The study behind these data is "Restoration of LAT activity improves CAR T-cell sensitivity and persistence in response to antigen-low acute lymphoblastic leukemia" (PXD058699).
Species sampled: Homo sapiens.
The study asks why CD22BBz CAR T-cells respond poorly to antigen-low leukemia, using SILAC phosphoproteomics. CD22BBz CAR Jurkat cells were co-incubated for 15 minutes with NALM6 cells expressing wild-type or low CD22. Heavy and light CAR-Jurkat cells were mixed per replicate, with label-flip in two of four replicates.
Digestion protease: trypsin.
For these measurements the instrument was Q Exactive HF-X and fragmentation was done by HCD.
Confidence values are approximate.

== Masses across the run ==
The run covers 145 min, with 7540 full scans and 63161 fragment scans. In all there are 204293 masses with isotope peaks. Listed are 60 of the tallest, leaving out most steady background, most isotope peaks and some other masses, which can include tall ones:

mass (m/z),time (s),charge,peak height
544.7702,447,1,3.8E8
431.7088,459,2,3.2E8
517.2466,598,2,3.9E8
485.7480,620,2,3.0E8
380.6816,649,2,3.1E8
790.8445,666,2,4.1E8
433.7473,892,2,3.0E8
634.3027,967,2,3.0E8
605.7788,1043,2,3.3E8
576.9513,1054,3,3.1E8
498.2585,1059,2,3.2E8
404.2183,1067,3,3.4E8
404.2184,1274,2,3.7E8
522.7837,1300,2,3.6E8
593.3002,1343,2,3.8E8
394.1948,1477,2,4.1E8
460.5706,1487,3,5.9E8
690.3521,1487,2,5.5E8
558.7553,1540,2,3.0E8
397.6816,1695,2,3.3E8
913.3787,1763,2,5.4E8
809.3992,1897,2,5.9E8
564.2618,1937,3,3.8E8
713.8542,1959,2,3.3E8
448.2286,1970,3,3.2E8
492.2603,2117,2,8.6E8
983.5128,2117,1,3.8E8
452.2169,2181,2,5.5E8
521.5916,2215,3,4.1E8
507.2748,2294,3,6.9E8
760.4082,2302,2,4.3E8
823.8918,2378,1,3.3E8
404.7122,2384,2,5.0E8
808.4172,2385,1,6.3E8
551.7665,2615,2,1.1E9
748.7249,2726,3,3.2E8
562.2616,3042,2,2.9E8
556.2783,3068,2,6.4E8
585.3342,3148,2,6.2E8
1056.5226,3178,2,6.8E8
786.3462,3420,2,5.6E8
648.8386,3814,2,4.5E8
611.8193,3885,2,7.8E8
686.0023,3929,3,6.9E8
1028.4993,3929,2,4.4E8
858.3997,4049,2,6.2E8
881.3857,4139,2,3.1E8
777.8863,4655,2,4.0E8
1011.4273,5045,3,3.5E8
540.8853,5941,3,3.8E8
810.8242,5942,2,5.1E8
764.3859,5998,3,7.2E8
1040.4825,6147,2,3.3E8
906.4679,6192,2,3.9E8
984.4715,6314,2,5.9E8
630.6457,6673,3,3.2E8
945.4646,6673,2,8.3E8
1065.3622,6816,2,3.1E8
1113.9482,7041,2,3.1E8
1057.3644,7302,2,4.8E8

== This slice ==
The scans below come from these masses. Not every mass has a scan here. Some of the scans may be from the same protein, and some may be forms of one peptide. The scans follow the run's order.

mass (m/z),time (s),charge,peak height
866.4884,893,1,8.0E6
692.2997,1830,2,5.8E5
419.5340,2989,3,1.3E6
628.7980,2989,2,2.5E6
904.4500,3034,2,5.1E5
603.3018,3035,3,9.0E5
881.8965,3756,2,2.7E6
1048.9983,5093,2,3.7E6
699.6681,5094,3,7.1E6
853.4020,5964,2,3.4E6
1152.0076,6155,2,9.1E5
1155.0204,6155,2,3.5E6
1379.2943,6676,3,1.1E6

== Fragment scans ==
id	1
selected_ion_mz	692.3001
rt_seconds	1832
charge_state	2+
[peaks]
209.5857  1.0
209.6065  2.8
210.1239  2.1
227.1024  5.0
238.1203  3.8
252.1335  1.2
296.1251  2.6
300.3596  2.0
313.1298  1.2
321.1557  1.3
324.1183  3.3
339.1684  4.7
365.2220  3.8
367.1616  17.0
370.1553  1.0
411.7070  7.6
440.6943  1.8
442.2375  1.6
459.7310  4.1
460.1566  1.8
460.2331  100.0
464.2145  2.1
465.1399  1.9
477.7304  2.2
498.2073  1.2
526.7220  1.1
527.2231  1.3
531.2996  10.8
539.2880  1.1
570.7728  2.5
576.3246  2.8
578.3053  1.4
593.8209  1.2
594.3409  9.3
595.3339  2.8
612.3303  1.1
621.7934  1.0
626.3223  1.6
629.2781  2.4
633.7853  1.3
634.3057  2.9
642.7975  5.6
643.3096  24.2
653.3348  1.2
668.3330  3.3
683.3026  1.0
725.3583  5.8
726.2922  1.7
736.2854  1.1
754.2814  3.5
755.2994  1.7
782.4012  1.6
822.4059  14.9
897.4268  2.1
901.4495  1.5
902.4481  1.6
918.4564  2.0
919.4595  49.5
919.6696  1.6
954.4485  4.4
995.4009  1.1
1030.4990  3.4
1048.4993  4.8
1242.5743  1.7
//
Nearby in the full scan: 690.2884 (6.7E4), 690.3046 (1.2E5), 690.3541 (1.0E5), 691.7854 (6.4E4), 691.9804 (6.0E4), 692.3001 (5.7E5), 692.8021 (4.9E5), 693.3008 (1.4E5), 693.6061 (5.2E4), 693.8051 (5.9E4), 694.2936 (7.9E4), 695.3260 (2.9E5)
Peak annotations:
227.1024: internal PE
238.1203: b3-H3PO4
252.1335: internal PPG
367.1616: b4-H3PO4
411.7070: y8^2+
442.2375: y4
460.2331: y9^2+
464.2145: b5-H3PO4
465.1399: b4
643.3096: parent-H3PO4^2+
668.3330: y6
725.3583: y7
822.4059: y8
901.4495: y9-H2O
902.4481: y9-H2O M+1
919.4595: y9
1030.4990: y10-H2O
1048.4993: y10
Top hit: AS(ph)PEPPGPESSSR(+6) - very high, 99%

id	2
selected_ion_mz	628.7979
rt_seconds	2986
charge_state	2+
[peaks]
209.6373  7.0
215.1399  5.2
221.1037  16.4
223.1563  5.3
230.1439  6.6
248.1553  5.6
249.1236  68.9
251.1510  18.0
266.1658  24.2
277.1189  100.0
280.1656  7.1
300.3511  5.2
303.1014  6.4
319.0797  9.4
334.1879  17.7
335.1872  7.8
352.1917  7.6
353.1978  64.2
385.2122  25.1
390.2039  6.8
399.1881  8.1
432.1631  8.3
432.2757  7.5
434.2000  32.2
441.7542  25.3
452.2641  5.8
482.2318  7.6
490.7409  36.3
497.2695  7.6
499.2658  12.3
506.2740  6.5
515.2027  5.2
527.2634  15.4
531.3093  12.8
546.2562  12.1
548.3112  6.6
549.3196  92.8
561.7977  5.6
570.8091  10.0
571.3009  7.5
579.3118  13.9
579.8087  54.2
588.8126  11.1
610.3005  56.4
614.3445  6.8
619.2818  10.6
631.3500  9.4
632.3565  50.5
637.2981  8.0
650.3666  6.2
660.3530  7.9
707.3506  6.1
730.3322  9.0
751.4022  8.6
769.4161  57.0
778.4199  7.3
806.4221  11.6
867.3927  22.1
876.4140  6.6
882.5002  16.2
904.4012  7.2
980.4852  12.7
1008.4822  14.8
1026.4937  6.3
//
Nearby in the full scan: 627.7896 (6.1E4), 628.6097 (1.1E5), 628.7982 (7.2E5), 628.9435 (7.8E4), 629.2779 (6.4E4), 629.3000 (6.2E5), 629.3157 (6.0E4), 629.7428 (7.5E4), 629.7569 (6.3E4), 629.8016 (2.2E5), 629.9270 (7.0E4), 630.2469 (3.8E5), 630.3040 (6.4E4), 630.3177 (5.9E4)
Peak annotations:
223.1563: internal IH-CO
248.1553: y2-H2O
249.1236: a2
251.1510: internal IH
266.1658: y2
277.1189: b2
319.0797: internal HT(ph)
335.1872: y3-H2O
353.1978: y3
385.2122: y7-H3PO4^2+
390.2039: b3
399.1881: internal PVSD
432.1631: internal IHT(ph)
434.2000: y7^2+
441.7542: y8-H3PO4^2+
452.2641: y4
482.2318: y8-NH3^2+
490.7409: y8^2+
499.2658: a4
506.2740: y9-H3PO4^2+
515.2027: internal HT(ph)PV
527.2634: b4
531.3093: y5-H2O
546.2562: y9-H2O^2+
549.3196: y5
579.8087: parent-H3PO4^2+
610.3005: b5-H3PO4
632.3565: y6-H3PO4
707.3506: b6-H3PO4
730.3322: y6
769.4161: y7-H3PO4
806.4221: b7-H3PO4
867.3927: y7
882.5002: y8-H3PO4
904.4012: b7
980.4852: y8
1008.4822: b9-H3PO4
Top hit: FEIHT(ph)PVSDK(+4) - very high, 99%

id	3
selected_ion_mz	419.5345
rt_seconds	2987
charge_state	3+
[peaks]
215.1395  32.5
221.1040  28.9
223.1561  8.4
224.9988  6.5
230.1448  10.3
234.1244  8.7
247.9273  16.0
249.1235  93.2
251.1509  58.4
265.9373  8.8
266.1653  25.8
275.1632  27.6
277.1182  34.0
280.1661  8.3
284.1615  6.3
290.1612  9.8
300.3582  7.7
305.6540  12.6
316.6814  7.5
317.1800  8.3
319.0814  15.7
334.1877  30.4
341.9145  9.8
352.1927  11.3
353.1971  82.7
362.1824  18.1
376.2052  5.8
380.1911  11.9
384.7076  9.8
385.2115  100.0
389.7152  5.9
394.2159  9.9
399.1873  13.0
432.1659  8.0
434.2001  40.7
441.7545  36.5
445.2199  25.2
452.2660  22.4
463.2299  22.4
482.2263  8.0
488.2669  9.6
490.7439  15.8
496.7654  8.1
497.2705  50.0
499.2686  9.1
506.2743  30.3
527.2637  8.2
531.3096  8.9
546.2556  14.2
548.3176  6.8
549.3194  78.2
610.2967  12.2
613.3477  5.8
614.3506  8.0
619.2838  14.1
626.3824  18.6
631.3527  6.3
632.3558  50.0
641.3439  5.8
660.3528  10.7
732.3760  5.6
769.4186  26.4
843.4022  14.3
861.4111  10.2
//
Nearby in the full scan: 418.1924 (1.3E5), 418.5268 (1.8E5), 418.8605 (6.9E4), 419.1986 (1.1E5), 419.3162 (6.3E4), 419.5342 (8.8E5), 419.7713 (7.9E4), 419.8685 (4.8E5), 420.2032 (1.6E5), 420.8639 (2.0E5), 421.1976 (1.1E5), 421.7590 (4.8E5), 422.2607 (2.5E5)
The same neutral mass as scan 2, in a different charge state and at about the same time. Recurring here: that scan's b2, b4, y2, y3, y4, y5, y7^2+ and y8^2+.
Peak annotations:
223.1561: internal IH-CO
249.1235: a2
251.1509: internal IH
266.1653: y2
275.1632: y5^2+
277.1182: b2
284.1615: internal PVS
305.6540: b5-H3PO4^2+
316.6814: y6-H3PO4^2+
319.0814: internal HT(ph)
353.1971: y3
362.1824: internal EIH-H2O
380.1911: internal EIH
385.2115: y7-H3PO4^2+
399.1873: internal PVSD
432.1659: internal IHT(ph)
434.2001: y7^2+
441.7545: y8-H3PO4^2+
452.2660: y4
482.2263: y8-NH3^2+
490.7439: y8^2+
499.2686: a4
506.2743: y9-H3PO4^2+
527.2637: b4
531.3096: y5-H2O
546.2556: y9-H2O^2+
549.3194: y5
610.2967: b5-H3PO4
632.3558: y6-H3PO4
769.4186: y7-H3PO4
Top hit: FEIHT(ph)PVSDK(+4) - very high, 99%

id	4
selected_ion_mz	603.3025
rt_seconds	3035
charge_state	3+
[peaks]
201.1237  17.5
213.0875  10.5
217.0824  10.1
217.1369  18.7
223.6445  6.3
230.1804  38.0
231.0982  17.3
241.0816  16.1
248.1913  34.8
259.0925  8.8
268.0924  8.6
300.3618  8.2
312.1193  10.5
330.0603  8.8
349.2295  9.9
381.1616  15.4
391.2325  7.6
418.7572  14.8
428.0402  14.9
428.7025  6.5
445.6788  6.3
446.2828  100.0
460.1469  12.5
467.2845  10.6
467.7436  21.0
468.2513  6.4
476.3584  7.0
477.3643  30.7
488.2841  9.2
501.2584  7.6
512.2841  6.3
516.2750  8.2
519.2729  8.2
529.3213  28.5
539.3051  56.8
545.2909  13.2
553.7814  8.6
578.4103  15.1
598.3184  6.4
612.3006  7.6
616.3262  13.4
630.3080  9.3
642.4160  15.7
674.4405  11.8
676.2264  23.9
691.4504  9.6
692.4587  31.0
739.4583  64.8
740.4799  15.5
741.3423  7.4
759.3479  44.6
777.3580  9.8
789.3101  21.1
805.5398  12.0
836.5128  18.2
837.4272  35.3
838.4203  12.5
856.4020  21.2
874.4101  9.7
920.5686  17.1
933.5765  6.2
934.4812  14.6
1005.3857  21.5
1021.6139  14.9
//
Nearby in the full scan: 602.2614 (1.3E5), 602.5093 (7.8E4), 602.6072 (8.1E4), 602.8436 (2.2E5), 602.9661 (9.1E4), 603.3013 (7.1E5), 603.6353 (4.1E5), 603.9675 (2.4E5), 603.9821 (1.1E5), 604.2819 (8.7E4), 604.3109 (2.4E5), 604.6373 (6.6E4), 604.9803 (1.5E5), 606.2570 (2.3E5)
Peak annotations:
223.6445: y4^2+
231.0982: a2
241.0816: b2-H2O
259.0925: b2
312.1193: b3-H2O
349.2295: y3
418.7572: y8-H3PO4^2+
428.7025: b8-H2O^2+
446.2828: y4
467.2845: y9-H3PO4^2+
467.7436: y8^2+
501.2584: b5-H2O
516.2750: y9^2+
519.2729: b5
529.3213: y5-H3PO4
630.3080: b6-H2O
739.4583: y7-H3PO4
759.3479: b7-H2O
777.3580: b7
836.5128: y8-H3PO4
837.4272: y7
856.4020: b8-H2O
874.4101: b8
934.4812: y8
Top hit: EEAGK(+4)EEPPPLT(ph)PPAR(+6) - very high, 99%

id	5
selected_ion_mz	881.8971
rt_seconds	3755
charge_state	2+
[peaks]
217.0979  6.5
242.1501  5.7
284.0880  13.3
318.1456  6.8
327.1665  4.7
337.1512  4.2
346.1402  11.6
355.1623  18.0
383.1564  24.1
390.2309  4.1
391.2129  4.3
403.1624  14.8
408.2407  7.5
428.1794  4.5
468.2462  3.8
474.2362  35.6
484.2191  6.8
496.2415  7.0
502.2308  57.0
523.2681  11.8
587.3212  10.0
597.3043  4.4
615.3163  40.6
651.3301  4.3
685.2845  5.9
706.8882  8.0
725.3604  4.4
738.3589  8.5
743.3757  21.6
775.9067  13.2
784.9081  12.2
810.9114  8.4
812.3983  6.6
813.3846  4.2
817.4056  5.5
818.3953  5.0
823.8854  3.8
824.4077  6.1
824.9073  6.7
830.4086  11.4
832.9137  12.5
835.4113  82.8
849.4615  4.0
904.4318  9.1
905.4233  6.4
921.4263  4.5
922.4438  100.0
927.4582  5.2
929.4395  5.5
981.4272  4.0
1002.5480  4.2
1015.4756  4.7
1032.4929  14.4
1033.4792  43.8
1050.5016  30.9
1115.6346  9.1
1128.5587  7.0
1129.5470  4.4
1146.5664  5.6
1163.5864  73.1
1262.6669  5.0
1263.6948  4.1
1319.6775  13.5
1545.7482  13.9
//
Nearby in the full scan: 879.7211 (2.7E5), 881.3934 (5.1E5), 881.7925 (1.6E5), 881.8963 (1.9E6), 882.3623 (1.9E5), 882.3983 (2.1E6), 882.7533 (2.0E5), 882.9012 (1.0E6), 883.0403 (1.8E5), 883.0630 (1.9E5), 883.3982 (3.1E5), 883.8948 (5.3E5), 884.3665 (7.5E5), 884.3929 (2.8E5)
Peak annotations:
217.0979: b2-H3PO4
242.1501: internal LQ
346.1402: b3-H3PO4
390.2309: y3-H2O
391.2129: y3-NH3
403.1624: b4-H3PO4
408.2407: y3
428.1794: internal PSQD
502.2308: b5-H3PO4
523.2681: y4
615.3163: b6-H3PO4
651.3301: y5
685.2845: internal PSQDQE
738.3589: y6
743.3757: b7-H3PO4
817.4056: y7-H2O
830.4086: b8-H3PO4
832.9137: parent-H3PO4^2+
835.4113: y7
904.4318: y8-H2O
905.4233: y8-NH3
922.4438: y8
927.4582: b9-H3PO4
1032.4929: y9-H2O
1033.4792: y9-NH3
1050.5016: y9
1146.5664: y10-NH3
1163.5864: y10
1262.6669: y11
1319.6775: y12
Top hit: FS(ph)EGVLQSPSQDQEK(+4) - very high, 99%

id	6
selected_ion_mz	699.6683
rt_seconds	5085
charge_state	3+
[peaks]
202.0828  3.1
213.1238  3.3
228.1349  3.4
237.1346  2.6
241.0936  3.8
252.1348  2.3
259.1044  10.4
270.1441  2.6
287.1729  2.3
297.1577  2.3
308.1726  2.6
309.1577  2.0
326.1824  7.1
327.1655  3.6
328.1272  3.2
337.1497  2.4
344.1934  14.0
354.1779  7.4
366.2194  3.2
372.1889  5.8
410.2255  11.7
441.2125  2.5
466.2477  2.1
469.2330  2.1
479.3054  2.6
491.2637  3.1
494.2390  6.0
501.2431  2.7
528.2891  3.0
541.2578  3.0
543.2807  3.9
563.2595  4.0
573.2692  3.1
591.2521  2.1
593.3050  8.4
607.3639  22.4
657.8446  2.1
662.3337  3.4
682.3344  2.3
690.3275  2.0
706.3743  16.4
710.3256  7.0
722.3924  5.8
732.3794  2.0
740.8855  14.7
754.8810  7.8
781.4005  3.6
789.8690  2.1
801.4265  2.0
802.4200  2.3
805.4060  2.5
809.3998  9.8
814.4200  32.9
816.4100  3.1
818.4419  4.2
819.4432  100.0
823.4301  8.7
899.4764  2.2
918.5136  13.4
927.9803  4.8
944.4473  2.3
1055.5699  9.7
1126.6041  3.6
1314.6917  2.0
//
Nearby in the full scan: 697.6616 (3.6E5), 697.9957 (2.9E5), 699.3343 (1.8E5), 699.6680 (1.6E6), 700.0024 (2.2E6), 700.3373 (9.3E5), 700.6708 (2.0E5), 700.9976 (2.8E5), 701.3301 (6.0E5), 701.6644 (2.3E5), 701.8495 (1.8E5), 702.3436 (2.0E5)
Peak annotations:
202.0828: b3
228.1349: internal GGL
237.1346: internal HV
241.0936: b4-H2O
259.1044: b4
308.1726: internal AHV
344.1934: a5
354.1779: b5-H2O
366.2194: y3
372.1889: b5
410.2255: y8^2+
479.3054: y4
494.2390: internal PSTAH
501.2431: b6-H2O
528.2891: y10^2+
541.2578: b12-H3PO4^2+
593.3050: internal PSTAHV
607.3639: y6
657.8446: y13^2+
706.3743: y14^2+
722.3924: y7
740.8855: y15-H3PO4^2+
789.8690: y15^2+
801.4265: y8-H2O
802.4200: y8-NH3
814.4200: y16-H3PO4^2+
819.4432: y8
899.4764: y18-H3PO4^2+
918.5136: y9
927.9803: y19-H3PO4^2+
944.4473: b11-H3PO4
1055.5699: y10
1126.6041: y11
1314.6917: y13
Top hit: GSGGLFS(ph)PSTAHVPDGALGQR(+6) - very high, 99%

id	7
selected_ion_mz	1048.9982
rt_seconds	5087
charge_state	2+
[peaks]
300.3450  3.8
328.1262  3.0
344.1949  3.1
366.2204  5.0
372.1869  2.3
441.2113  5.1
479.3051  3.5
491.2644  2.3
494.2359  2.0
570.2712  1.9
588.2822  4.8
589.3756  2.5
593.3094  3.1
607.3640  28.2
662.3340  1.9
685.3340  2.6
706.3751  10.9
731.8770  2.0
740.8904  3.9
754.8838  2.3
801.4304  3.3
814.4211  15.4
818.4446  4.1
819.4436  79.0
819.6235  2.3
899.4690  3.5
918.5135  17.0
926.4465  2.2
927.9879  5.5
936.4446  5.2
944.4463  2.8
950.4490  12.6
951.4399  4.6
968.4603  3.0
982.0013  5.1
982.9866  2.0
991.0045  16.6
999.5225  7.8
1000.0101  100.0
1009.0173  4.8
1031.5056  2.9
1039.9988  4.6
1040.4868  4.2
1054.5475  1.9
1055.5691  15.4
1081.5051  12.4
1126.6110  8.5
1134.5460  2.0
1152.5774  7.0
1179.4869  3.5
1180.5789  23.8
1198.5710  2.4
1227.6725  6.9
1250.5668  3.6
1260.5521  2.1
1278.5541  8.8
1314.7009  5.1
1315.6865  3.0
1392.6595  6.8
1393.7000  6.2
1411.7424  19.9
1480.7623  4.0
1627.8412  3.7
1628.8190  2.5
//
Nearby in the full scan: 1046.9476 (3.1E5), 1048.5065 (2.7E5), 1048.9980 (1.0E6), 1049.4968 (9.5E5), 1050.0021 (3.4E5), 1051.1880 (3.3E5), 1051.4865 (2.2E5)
Same neutral mass as scan 6, in a different charge state and at about the same time. The peaks in common include that scan's y4, y6, y8, y9, y10, y11, y13 and y14^2+.
Peak annotations:
344.1949: a5
366.2204: y3
372.1869: b5
479.3051: y4
494.2359: internal PSTAH
588.2822: b7-H3PO4
593.3094: internal PSTAHV
607.3640: y6
685.3340: b8-H3PO4
706.3751: y14^2+
740.8904: y15-H3PO4^2+
801.4304: y8-H2O
814.4211: y16-H3PO4^2+
819.4436: y8
899.4690: y18-H3PO4^2+
918.5135: y9
927.9879: y19-H3PO4^2+
944.4463: b11-H3PO4
968.4603: y19-NH3^2+
1000.0101: parent-H3PO4^2+
1039.9988: parent-H2O^2+
1040.4868: parent-NH3^2+
1055.5691: y10
1081.5051: b12-H3PO4
1126.6110: y11
1179.4869: b12
1180.5789: b13-H3PO4
1250.5668: a13
1260.5521: b13-H2O
1278.5541: b13
1314.7009: y13
1392.6595: b15-H3PO4
1411.7424: y14
1480.7623: y15-H3PO4
1627.8412: y16-H3PO4
Top hit: GSGGLFS(ph)PSTAHVPDGALGQR(+6) - very high, 99%

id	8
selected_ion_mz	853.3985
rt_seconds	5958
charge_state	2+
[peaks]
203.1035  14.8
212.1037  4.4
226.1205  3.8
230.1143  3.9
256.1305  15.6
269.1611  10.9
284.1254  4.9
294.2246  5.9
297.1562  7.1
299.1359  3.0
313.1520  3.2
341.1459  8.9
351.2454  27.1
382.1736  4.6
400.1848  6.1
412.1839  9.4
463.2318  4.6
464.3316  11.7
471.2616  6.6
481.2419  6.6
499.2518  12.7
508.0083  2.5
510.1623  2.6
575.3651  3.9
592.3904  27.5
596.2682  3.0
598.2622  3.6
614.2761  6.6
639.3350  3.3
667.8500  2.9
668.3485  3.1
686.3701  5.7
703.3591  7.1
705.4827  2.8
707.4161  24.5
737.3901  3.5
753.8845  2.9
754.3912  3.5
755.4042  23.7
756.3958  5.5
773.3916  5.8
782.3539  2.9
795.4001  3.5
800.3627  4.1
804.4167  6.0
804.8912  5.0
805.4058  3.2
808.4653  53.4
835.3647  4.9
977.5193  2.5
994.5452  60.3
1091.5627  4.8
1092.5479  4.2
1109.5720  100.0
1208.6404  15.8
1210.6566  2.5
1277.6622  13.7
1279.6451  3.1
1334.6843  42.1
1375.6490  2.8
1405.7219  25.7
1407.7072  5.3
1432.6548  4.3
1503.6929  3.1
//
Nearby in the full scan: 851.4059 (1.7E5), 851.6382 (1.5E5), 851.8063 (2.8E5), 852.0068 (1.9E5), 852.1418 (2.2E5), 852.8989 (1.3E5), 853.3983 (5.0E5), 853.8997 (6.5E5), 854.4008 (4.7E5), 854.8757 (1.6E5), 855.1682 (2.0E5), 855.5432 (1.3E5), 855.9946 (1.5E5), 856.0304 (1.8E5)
Peak annotations:
203.1035: b2
212.1037: internal TAG-H2O
230.1143: internal TAG
256.1305: b3-H2O
294.2246: y2
313.1520: b4-H2O
351.2454: y3
400.1848: b5-H3PO4
464.3316: y4
499.2518: b6-H3PO4
575.3651: y5-NH3
592.3904: y5
614.2761: b7-H3PO4
639.3350: y11-H3PO4^2+
667.8500: y12-H3PO4^2+
668.3485: y12-H3PO4^2+ M+1
703.3591: y13-H3PO4^2+
707.4161: y6
753.8845: y14-H3PO4^2+
754.3912: y14-H3PO4^2+ M+1
800.3627: b8-H3PO4
804.4167: parent-H3PO4^2+
808.4653: y7
977.5193: y8-NH3
994.5452: y8
1091.5627: y9-H2O
1092.5479: y9-NH3
1109.5720: y9
1208.6404: y10
1277.6622: y11-H3PO4
1334.6843: y12-H3PO4
1375.6490: y11
1405.7219: y13-H3PO4
1432.6548: y12
1503.6929: y13
Top hit: TTAGS(ph)VDWTDQLGLR(+6) - very high, 99%

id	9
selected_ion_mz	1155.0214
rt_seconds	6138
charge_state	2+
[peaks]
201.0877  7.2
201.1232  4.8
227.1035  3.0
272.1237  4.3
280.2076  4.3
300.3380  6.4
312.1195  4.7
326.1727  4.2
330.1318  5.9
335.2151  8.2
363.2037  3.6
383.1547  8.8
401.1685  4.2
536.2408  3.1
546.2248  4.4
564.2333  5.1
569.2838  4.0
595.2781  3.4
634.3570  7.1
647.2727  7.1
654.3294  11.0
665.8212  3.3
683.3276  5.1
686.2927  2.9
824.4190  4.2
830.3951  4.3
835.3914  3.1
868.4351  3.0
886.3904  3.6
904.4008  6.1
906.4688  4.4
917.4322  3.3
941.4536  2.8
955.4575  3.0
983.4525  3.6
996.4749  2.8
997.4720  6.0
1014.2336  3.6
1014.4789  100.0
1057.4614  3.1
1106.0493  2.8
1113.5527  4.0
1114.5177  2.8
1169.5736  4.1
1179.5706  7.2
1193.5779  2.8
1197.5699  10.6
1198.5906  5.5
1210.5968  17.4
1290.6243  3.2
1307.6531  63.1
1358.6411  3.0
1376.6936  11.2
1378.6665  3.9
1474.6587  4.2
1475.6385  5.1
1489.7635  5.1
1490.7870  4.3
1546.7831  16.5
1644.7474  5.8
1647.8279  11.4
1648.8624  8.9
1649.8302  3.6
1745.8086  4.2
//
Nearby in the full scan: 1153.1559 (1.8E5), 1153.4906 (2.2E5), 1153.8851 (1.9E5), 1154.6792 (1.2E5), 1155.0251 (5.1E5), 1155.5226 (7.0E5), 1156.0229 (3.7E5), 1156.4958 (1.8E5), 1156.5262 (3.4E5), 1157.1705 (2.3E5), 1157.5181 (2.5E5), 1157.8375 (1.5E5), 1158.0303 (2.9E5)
Peak annotations:
201.0877: b2
272.1237: internal AEA
280.2076: y2
312.1195: b3-H2O
330.1318: b3
383.1547: b4-H2O
401.1685: b4
536.2408: a5
546.2248: b5-H2O
564.2333: b5
569.2838: y4
647.2727: b6-H2O
654.3294: y11^2+
683.3276: y5
824.4190: y15-H3PO4^2+
830.3951: y6
835.3914: b8
904.4008: b9-H3PO4
917.4322: y7
996.4749: y8-H2O
1014.4789: y8
1106.0493: parent-H3PO4^2+
1113.5527: y9
1193.5779: y10-NH3
1197.5699: b12-H3PO4
1210.5968: y10
1290.6243: y11-NH3
1307.6531: y11
1376.6936: y12-H3PO4
1474.6587: y12
1489.7635: y13-H3PO4
1546.7831: y14-H3PO4
1644.7474: y14
1647.8279: y15-H3PO4
1745.8086: y15
Top hit: EAEAYTGLS(ph)PPVPSFNC(cam)EVR(+6) - very high, 99%

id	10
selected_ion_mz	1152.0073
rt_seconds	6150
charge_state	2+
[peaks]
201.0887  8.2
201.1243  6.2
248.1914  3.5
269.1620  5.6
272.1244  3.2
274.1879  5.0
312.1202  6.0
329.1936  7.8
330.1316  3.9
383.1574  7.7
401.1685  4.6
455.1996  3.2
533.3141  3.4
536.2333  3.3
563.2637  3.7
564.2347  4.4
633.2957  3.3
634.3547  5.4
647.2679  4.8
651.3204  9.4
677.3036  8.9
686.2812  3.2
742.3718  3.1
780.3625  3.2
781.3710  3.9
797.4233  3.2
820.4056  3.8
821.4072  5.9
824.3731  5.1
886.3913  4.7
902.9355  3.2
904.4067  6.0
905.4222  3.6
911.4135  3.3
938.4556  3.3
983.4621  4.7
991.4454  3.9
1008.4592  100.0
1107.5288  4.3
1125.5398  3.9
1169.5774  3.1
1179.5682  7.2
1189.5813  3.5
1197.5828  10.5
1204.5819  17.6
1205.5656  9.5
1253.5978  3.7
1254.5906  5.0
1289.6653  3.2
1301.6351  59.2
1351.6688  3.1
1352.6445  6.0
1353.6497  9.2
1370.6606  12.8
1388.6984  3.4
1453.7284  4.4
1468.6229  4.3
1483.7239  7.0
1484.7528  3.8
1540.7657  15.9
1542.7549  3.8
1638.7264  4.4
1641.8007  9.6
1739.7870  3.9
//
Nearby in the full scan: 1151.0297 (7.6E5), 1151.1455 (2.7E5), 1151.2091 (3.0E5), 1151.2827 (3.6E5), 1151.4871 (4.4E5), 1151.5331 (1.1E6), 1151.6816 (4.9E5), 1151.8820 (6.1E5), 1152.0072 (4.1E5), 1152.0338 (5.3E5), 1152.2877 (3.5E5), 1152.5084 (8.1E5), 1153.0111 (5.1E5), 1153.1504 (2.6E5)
Against scan 9, the neutral mass is about 6.03 Da lighter. Shared peaks include scan 9's b2, b3, b4 and b5. Shifted by that mass: scan 9's y4 to 563.2637, y5 to 677.3036, y6 to 824.3731, y7 to 911.4135, y8 to 1008.4592.
Peak annotations:
201.0887: b2
272.1244: internal AEA
274.1879: y2
312.1202: b3-H2O
330.1316: b3
383.1574: b4-H2O
401.1685: b4
536.2333: a5
563.2637: y4
564.2347: b5
647.2679: b6-H2O
651.3204: y11^2+
677.3036: y5
742.3718: y13-H3PO4^2+
821.4072: y15-H3PO4^2+
824.3731: y6
902.9355: y16-H3PO4^2+
904.4067: b9-H3PO4
911.4135: y7
938.4556: y17-H3PO4^2+
991.4454: y8-NH3
1008.4592: y8
1107.5288: y9
1197.5828: b12-H3PO4
1204.5819: y10
1301.6351: y11
1370.6606: y12-H3PO4
1468.6229: y12
1483.7239: y13-H3PO4
1540.7657: y14-H3PO4
1638.7264: y14
1641.8007: y15-H3PO4
1739.7870: y15
Top hit: EAEAYTGLS(ph)PPVPSFNC(cam)EVR - very high, 99%

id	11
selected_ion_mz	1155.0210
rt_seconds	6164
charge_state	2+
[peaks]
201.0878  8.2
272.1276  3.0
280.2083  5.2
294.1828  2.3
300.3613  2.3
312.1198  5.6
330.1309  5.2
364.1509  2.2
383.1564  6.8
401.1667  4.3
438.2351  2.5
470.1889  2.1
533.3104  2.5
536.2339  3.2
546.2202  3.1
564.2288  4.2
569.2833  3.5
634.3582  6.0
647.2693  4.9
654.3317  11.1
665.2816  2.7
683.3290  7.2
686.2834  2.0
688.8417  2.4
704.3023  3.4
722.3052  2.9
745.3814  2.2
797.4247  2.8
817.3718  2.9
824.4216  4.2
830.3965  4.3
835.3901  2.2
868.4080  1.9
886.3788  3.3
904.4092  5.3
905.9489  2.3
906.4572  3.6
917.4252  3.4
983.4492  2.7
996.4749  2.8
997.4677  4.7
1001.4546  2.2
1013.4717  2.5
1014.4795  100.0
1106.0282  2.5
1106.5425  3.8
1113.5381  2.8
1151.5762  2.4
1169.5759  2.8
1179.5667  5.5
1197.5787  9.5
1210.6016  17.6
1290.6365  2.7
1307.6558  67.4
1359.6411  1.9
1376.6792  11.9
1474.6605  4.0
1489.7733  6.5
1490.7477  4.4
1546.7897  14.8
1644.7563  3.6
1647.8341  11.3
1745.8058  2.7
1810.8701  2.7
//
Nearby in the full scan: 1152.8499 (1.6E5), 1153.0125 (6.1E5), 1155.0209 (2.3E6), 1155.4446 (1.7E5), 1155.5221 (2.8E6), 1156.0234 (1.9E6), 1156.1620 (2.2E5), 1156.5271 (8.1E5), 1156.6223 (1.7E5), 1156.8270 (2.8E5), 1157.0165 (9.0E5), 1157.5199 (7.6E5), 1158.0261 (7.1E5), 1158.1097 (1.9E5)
Same precursor as scan 9 and at about the same time. The peaks in common include scan 9's y8, y9, y10, y11, y11^2+, y12, y14 and y15.
Peak annotations:
201.0878: b2
272.1276: internal AEA
280.2083: y2
294.1828: internal PPV
312.1198: b3-H2O
330.1309: b3
364.1509: internal EAY
383.1564: b4-H2O
401.1667: b4
536.2339: a5
546.2202: b5-H2O
564.2288: b5
569.2833: y4
647.2693: b6-H2O
654.3317: y11^2+
665.2816: b6
683.3290: y5
688.8417: y12-H3PO4^2+
722.3052: b7
745.3814: y13-H3PO4^2+
817.3718: b8-H2O
824.4216: y15-H3PO4^2+
830.3965: y6
835.3901: b8
904.4092: b9-H3PO4
905.9489: y16-H3PO4^2+
906.4572: y16-H3PO4^2+ M+1
917.4252: y7
996.4749: y8-H2O
1001.4546: b10-H3PO4
1014.4795: y8
1106.0282: parent-H3PO4^2+
1113.5381: y9
1197.5787: b12-H3PO4
1210.6016: y10
1290.6365: y11-NH3
1307.6558: y11
1376.6792: y12-H3PO4
1474.6605: y12
1489.7733: y13-H3PO4
1546.7897: y14-H3PO4
1644.7563: y14
1647.8341: y15-H3PO4
1745.8058: y15
Top hit: EAEAYTGLS(ph)PPVPSFNC(cam)EVR(+6) - very high, 99%

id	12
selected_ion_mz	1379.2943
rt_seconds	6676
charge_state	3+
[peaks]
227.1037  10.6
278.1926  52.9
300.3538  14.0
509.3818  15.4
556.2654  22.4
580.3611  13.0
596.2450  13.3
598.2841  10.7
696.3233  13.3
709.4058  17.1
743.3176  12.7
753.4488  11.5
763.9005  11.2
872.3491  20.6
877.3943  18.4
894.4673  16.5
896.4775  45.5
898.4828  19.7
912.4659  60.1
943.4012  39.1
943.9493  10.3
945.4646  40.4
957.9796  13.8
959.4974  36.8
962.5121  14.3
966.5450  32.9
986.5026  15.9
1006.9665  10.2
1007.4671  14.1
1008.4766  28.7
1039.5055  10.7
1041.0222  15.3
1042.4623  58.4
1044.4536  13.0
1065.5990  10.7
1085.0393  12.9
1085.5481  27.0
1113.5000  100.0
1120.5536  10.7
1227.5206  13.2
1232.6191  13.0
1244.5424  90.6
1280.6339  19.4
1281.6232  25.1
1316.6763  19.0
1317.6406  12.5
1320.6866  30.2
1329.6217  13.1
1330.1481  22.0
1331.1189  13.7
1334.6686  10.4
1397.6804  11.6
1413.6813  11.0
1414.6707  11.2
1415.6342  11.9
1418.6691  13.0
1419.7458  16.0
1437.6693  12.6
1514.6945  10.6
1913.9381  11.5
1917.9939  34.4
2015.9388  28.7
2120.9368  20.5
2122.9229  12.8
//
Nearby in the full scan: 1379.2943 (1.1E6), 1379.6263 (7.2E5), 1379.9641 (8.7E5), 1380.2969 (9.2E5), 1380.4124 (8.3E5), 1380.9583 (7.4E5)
Peak annotations:
227.1037: internal PE
556.2654: internal PESLE
580.3611: y6
596.2450: b5
598.2841: internal PEGSQV
709.4058: y7
743.3176: b6
872.3491: b7
943.4012: b8
959.4974: y20-H3PO4^2+
966.5450: y10
1008.4766: y20^2+
1041.0222: y21-H3PO4^2+
1042.4623: b9
1065.5990: y11
1113.5000: b10
1227.5206: b11-NH3
1244.5424: b11
1320.6866: y14-H3PO4
1397.6804: y28-H3PO4^2+
1418.6691: y14
1419.7458: y15-H3PO4
1437.6693: y28-H2O^2+
1917.9939: y20-H3PO4
2015.9388: y20
2120.9368: b19
Top hit: SNHQEFEAVAMPESLESAYPEGSQVGS(ph)EVGTVEGSTALK(+4) - high, 90%

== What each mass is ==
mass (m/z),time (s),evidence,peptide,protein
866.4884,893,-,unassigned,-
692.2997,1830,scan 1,AS(ph)PEPPGPESSSR(+6),TNKS1BP1
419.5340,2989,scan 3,FEIHT(ph)PVSDK(+4),TTF1
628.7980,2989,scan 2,FEIHT(ph)PVSDK(+4),TTF1
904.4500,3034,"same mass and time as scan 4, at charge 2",EEAGK(+4)EEPPPLT(ph)PPAR(+6),TNKS1BP1
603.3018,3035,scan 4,EEAGK(+4)EEPPPLT(ph)PPAR(+6),TNKS1BP1
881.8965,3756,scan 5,FS(ph)EGVLQSPSQDQEK(+4),TNKS1BP1
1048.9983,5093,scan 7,GSGGLFS(ph)PSTAHVPDGALGQR(+6),TNKS1BP1
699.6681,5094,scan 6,GSGGLFS(ph)PSTAHVPDGALGQR(+6),TNKS1BP1
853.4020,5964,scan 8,TTAGS(ph)VDWTDQLGLR(+6),TNKS1BP1
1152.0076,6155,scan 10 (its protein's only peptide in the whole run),EAEAYTGLS(ph)PPVPSFNC(cam)EVR,PJA2 (rests on one peptide)
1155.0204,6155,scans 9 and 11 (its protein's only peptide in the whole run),EAEAYTGLS(ph)PPVPSFNC(cam)EVR(+6),PJA2 (rests on one peptide)
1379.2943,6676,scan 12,SNHQEFEAVAMPESLESAYPEGSQVGS(ph)EVGTVEGSTALK(+4),TTF1

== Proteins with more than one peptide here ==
- Scans 1, 4, 5, 6, 7 and 8: 5 peptides of 182 kDa tankyrase-1-binding protein (TNKS1BP1, Q9C0C2). These scans cover residues 120-135, 428-442, 671-683, 1023-1043 and 1154-1168 of its 1729 residues.
- Scans 2, 3 and 12: 2 peptides of Transcription termination factor 1 (TTF1, Q15361). These scans cover residues 8-17 and 339-377 of its 905 residues.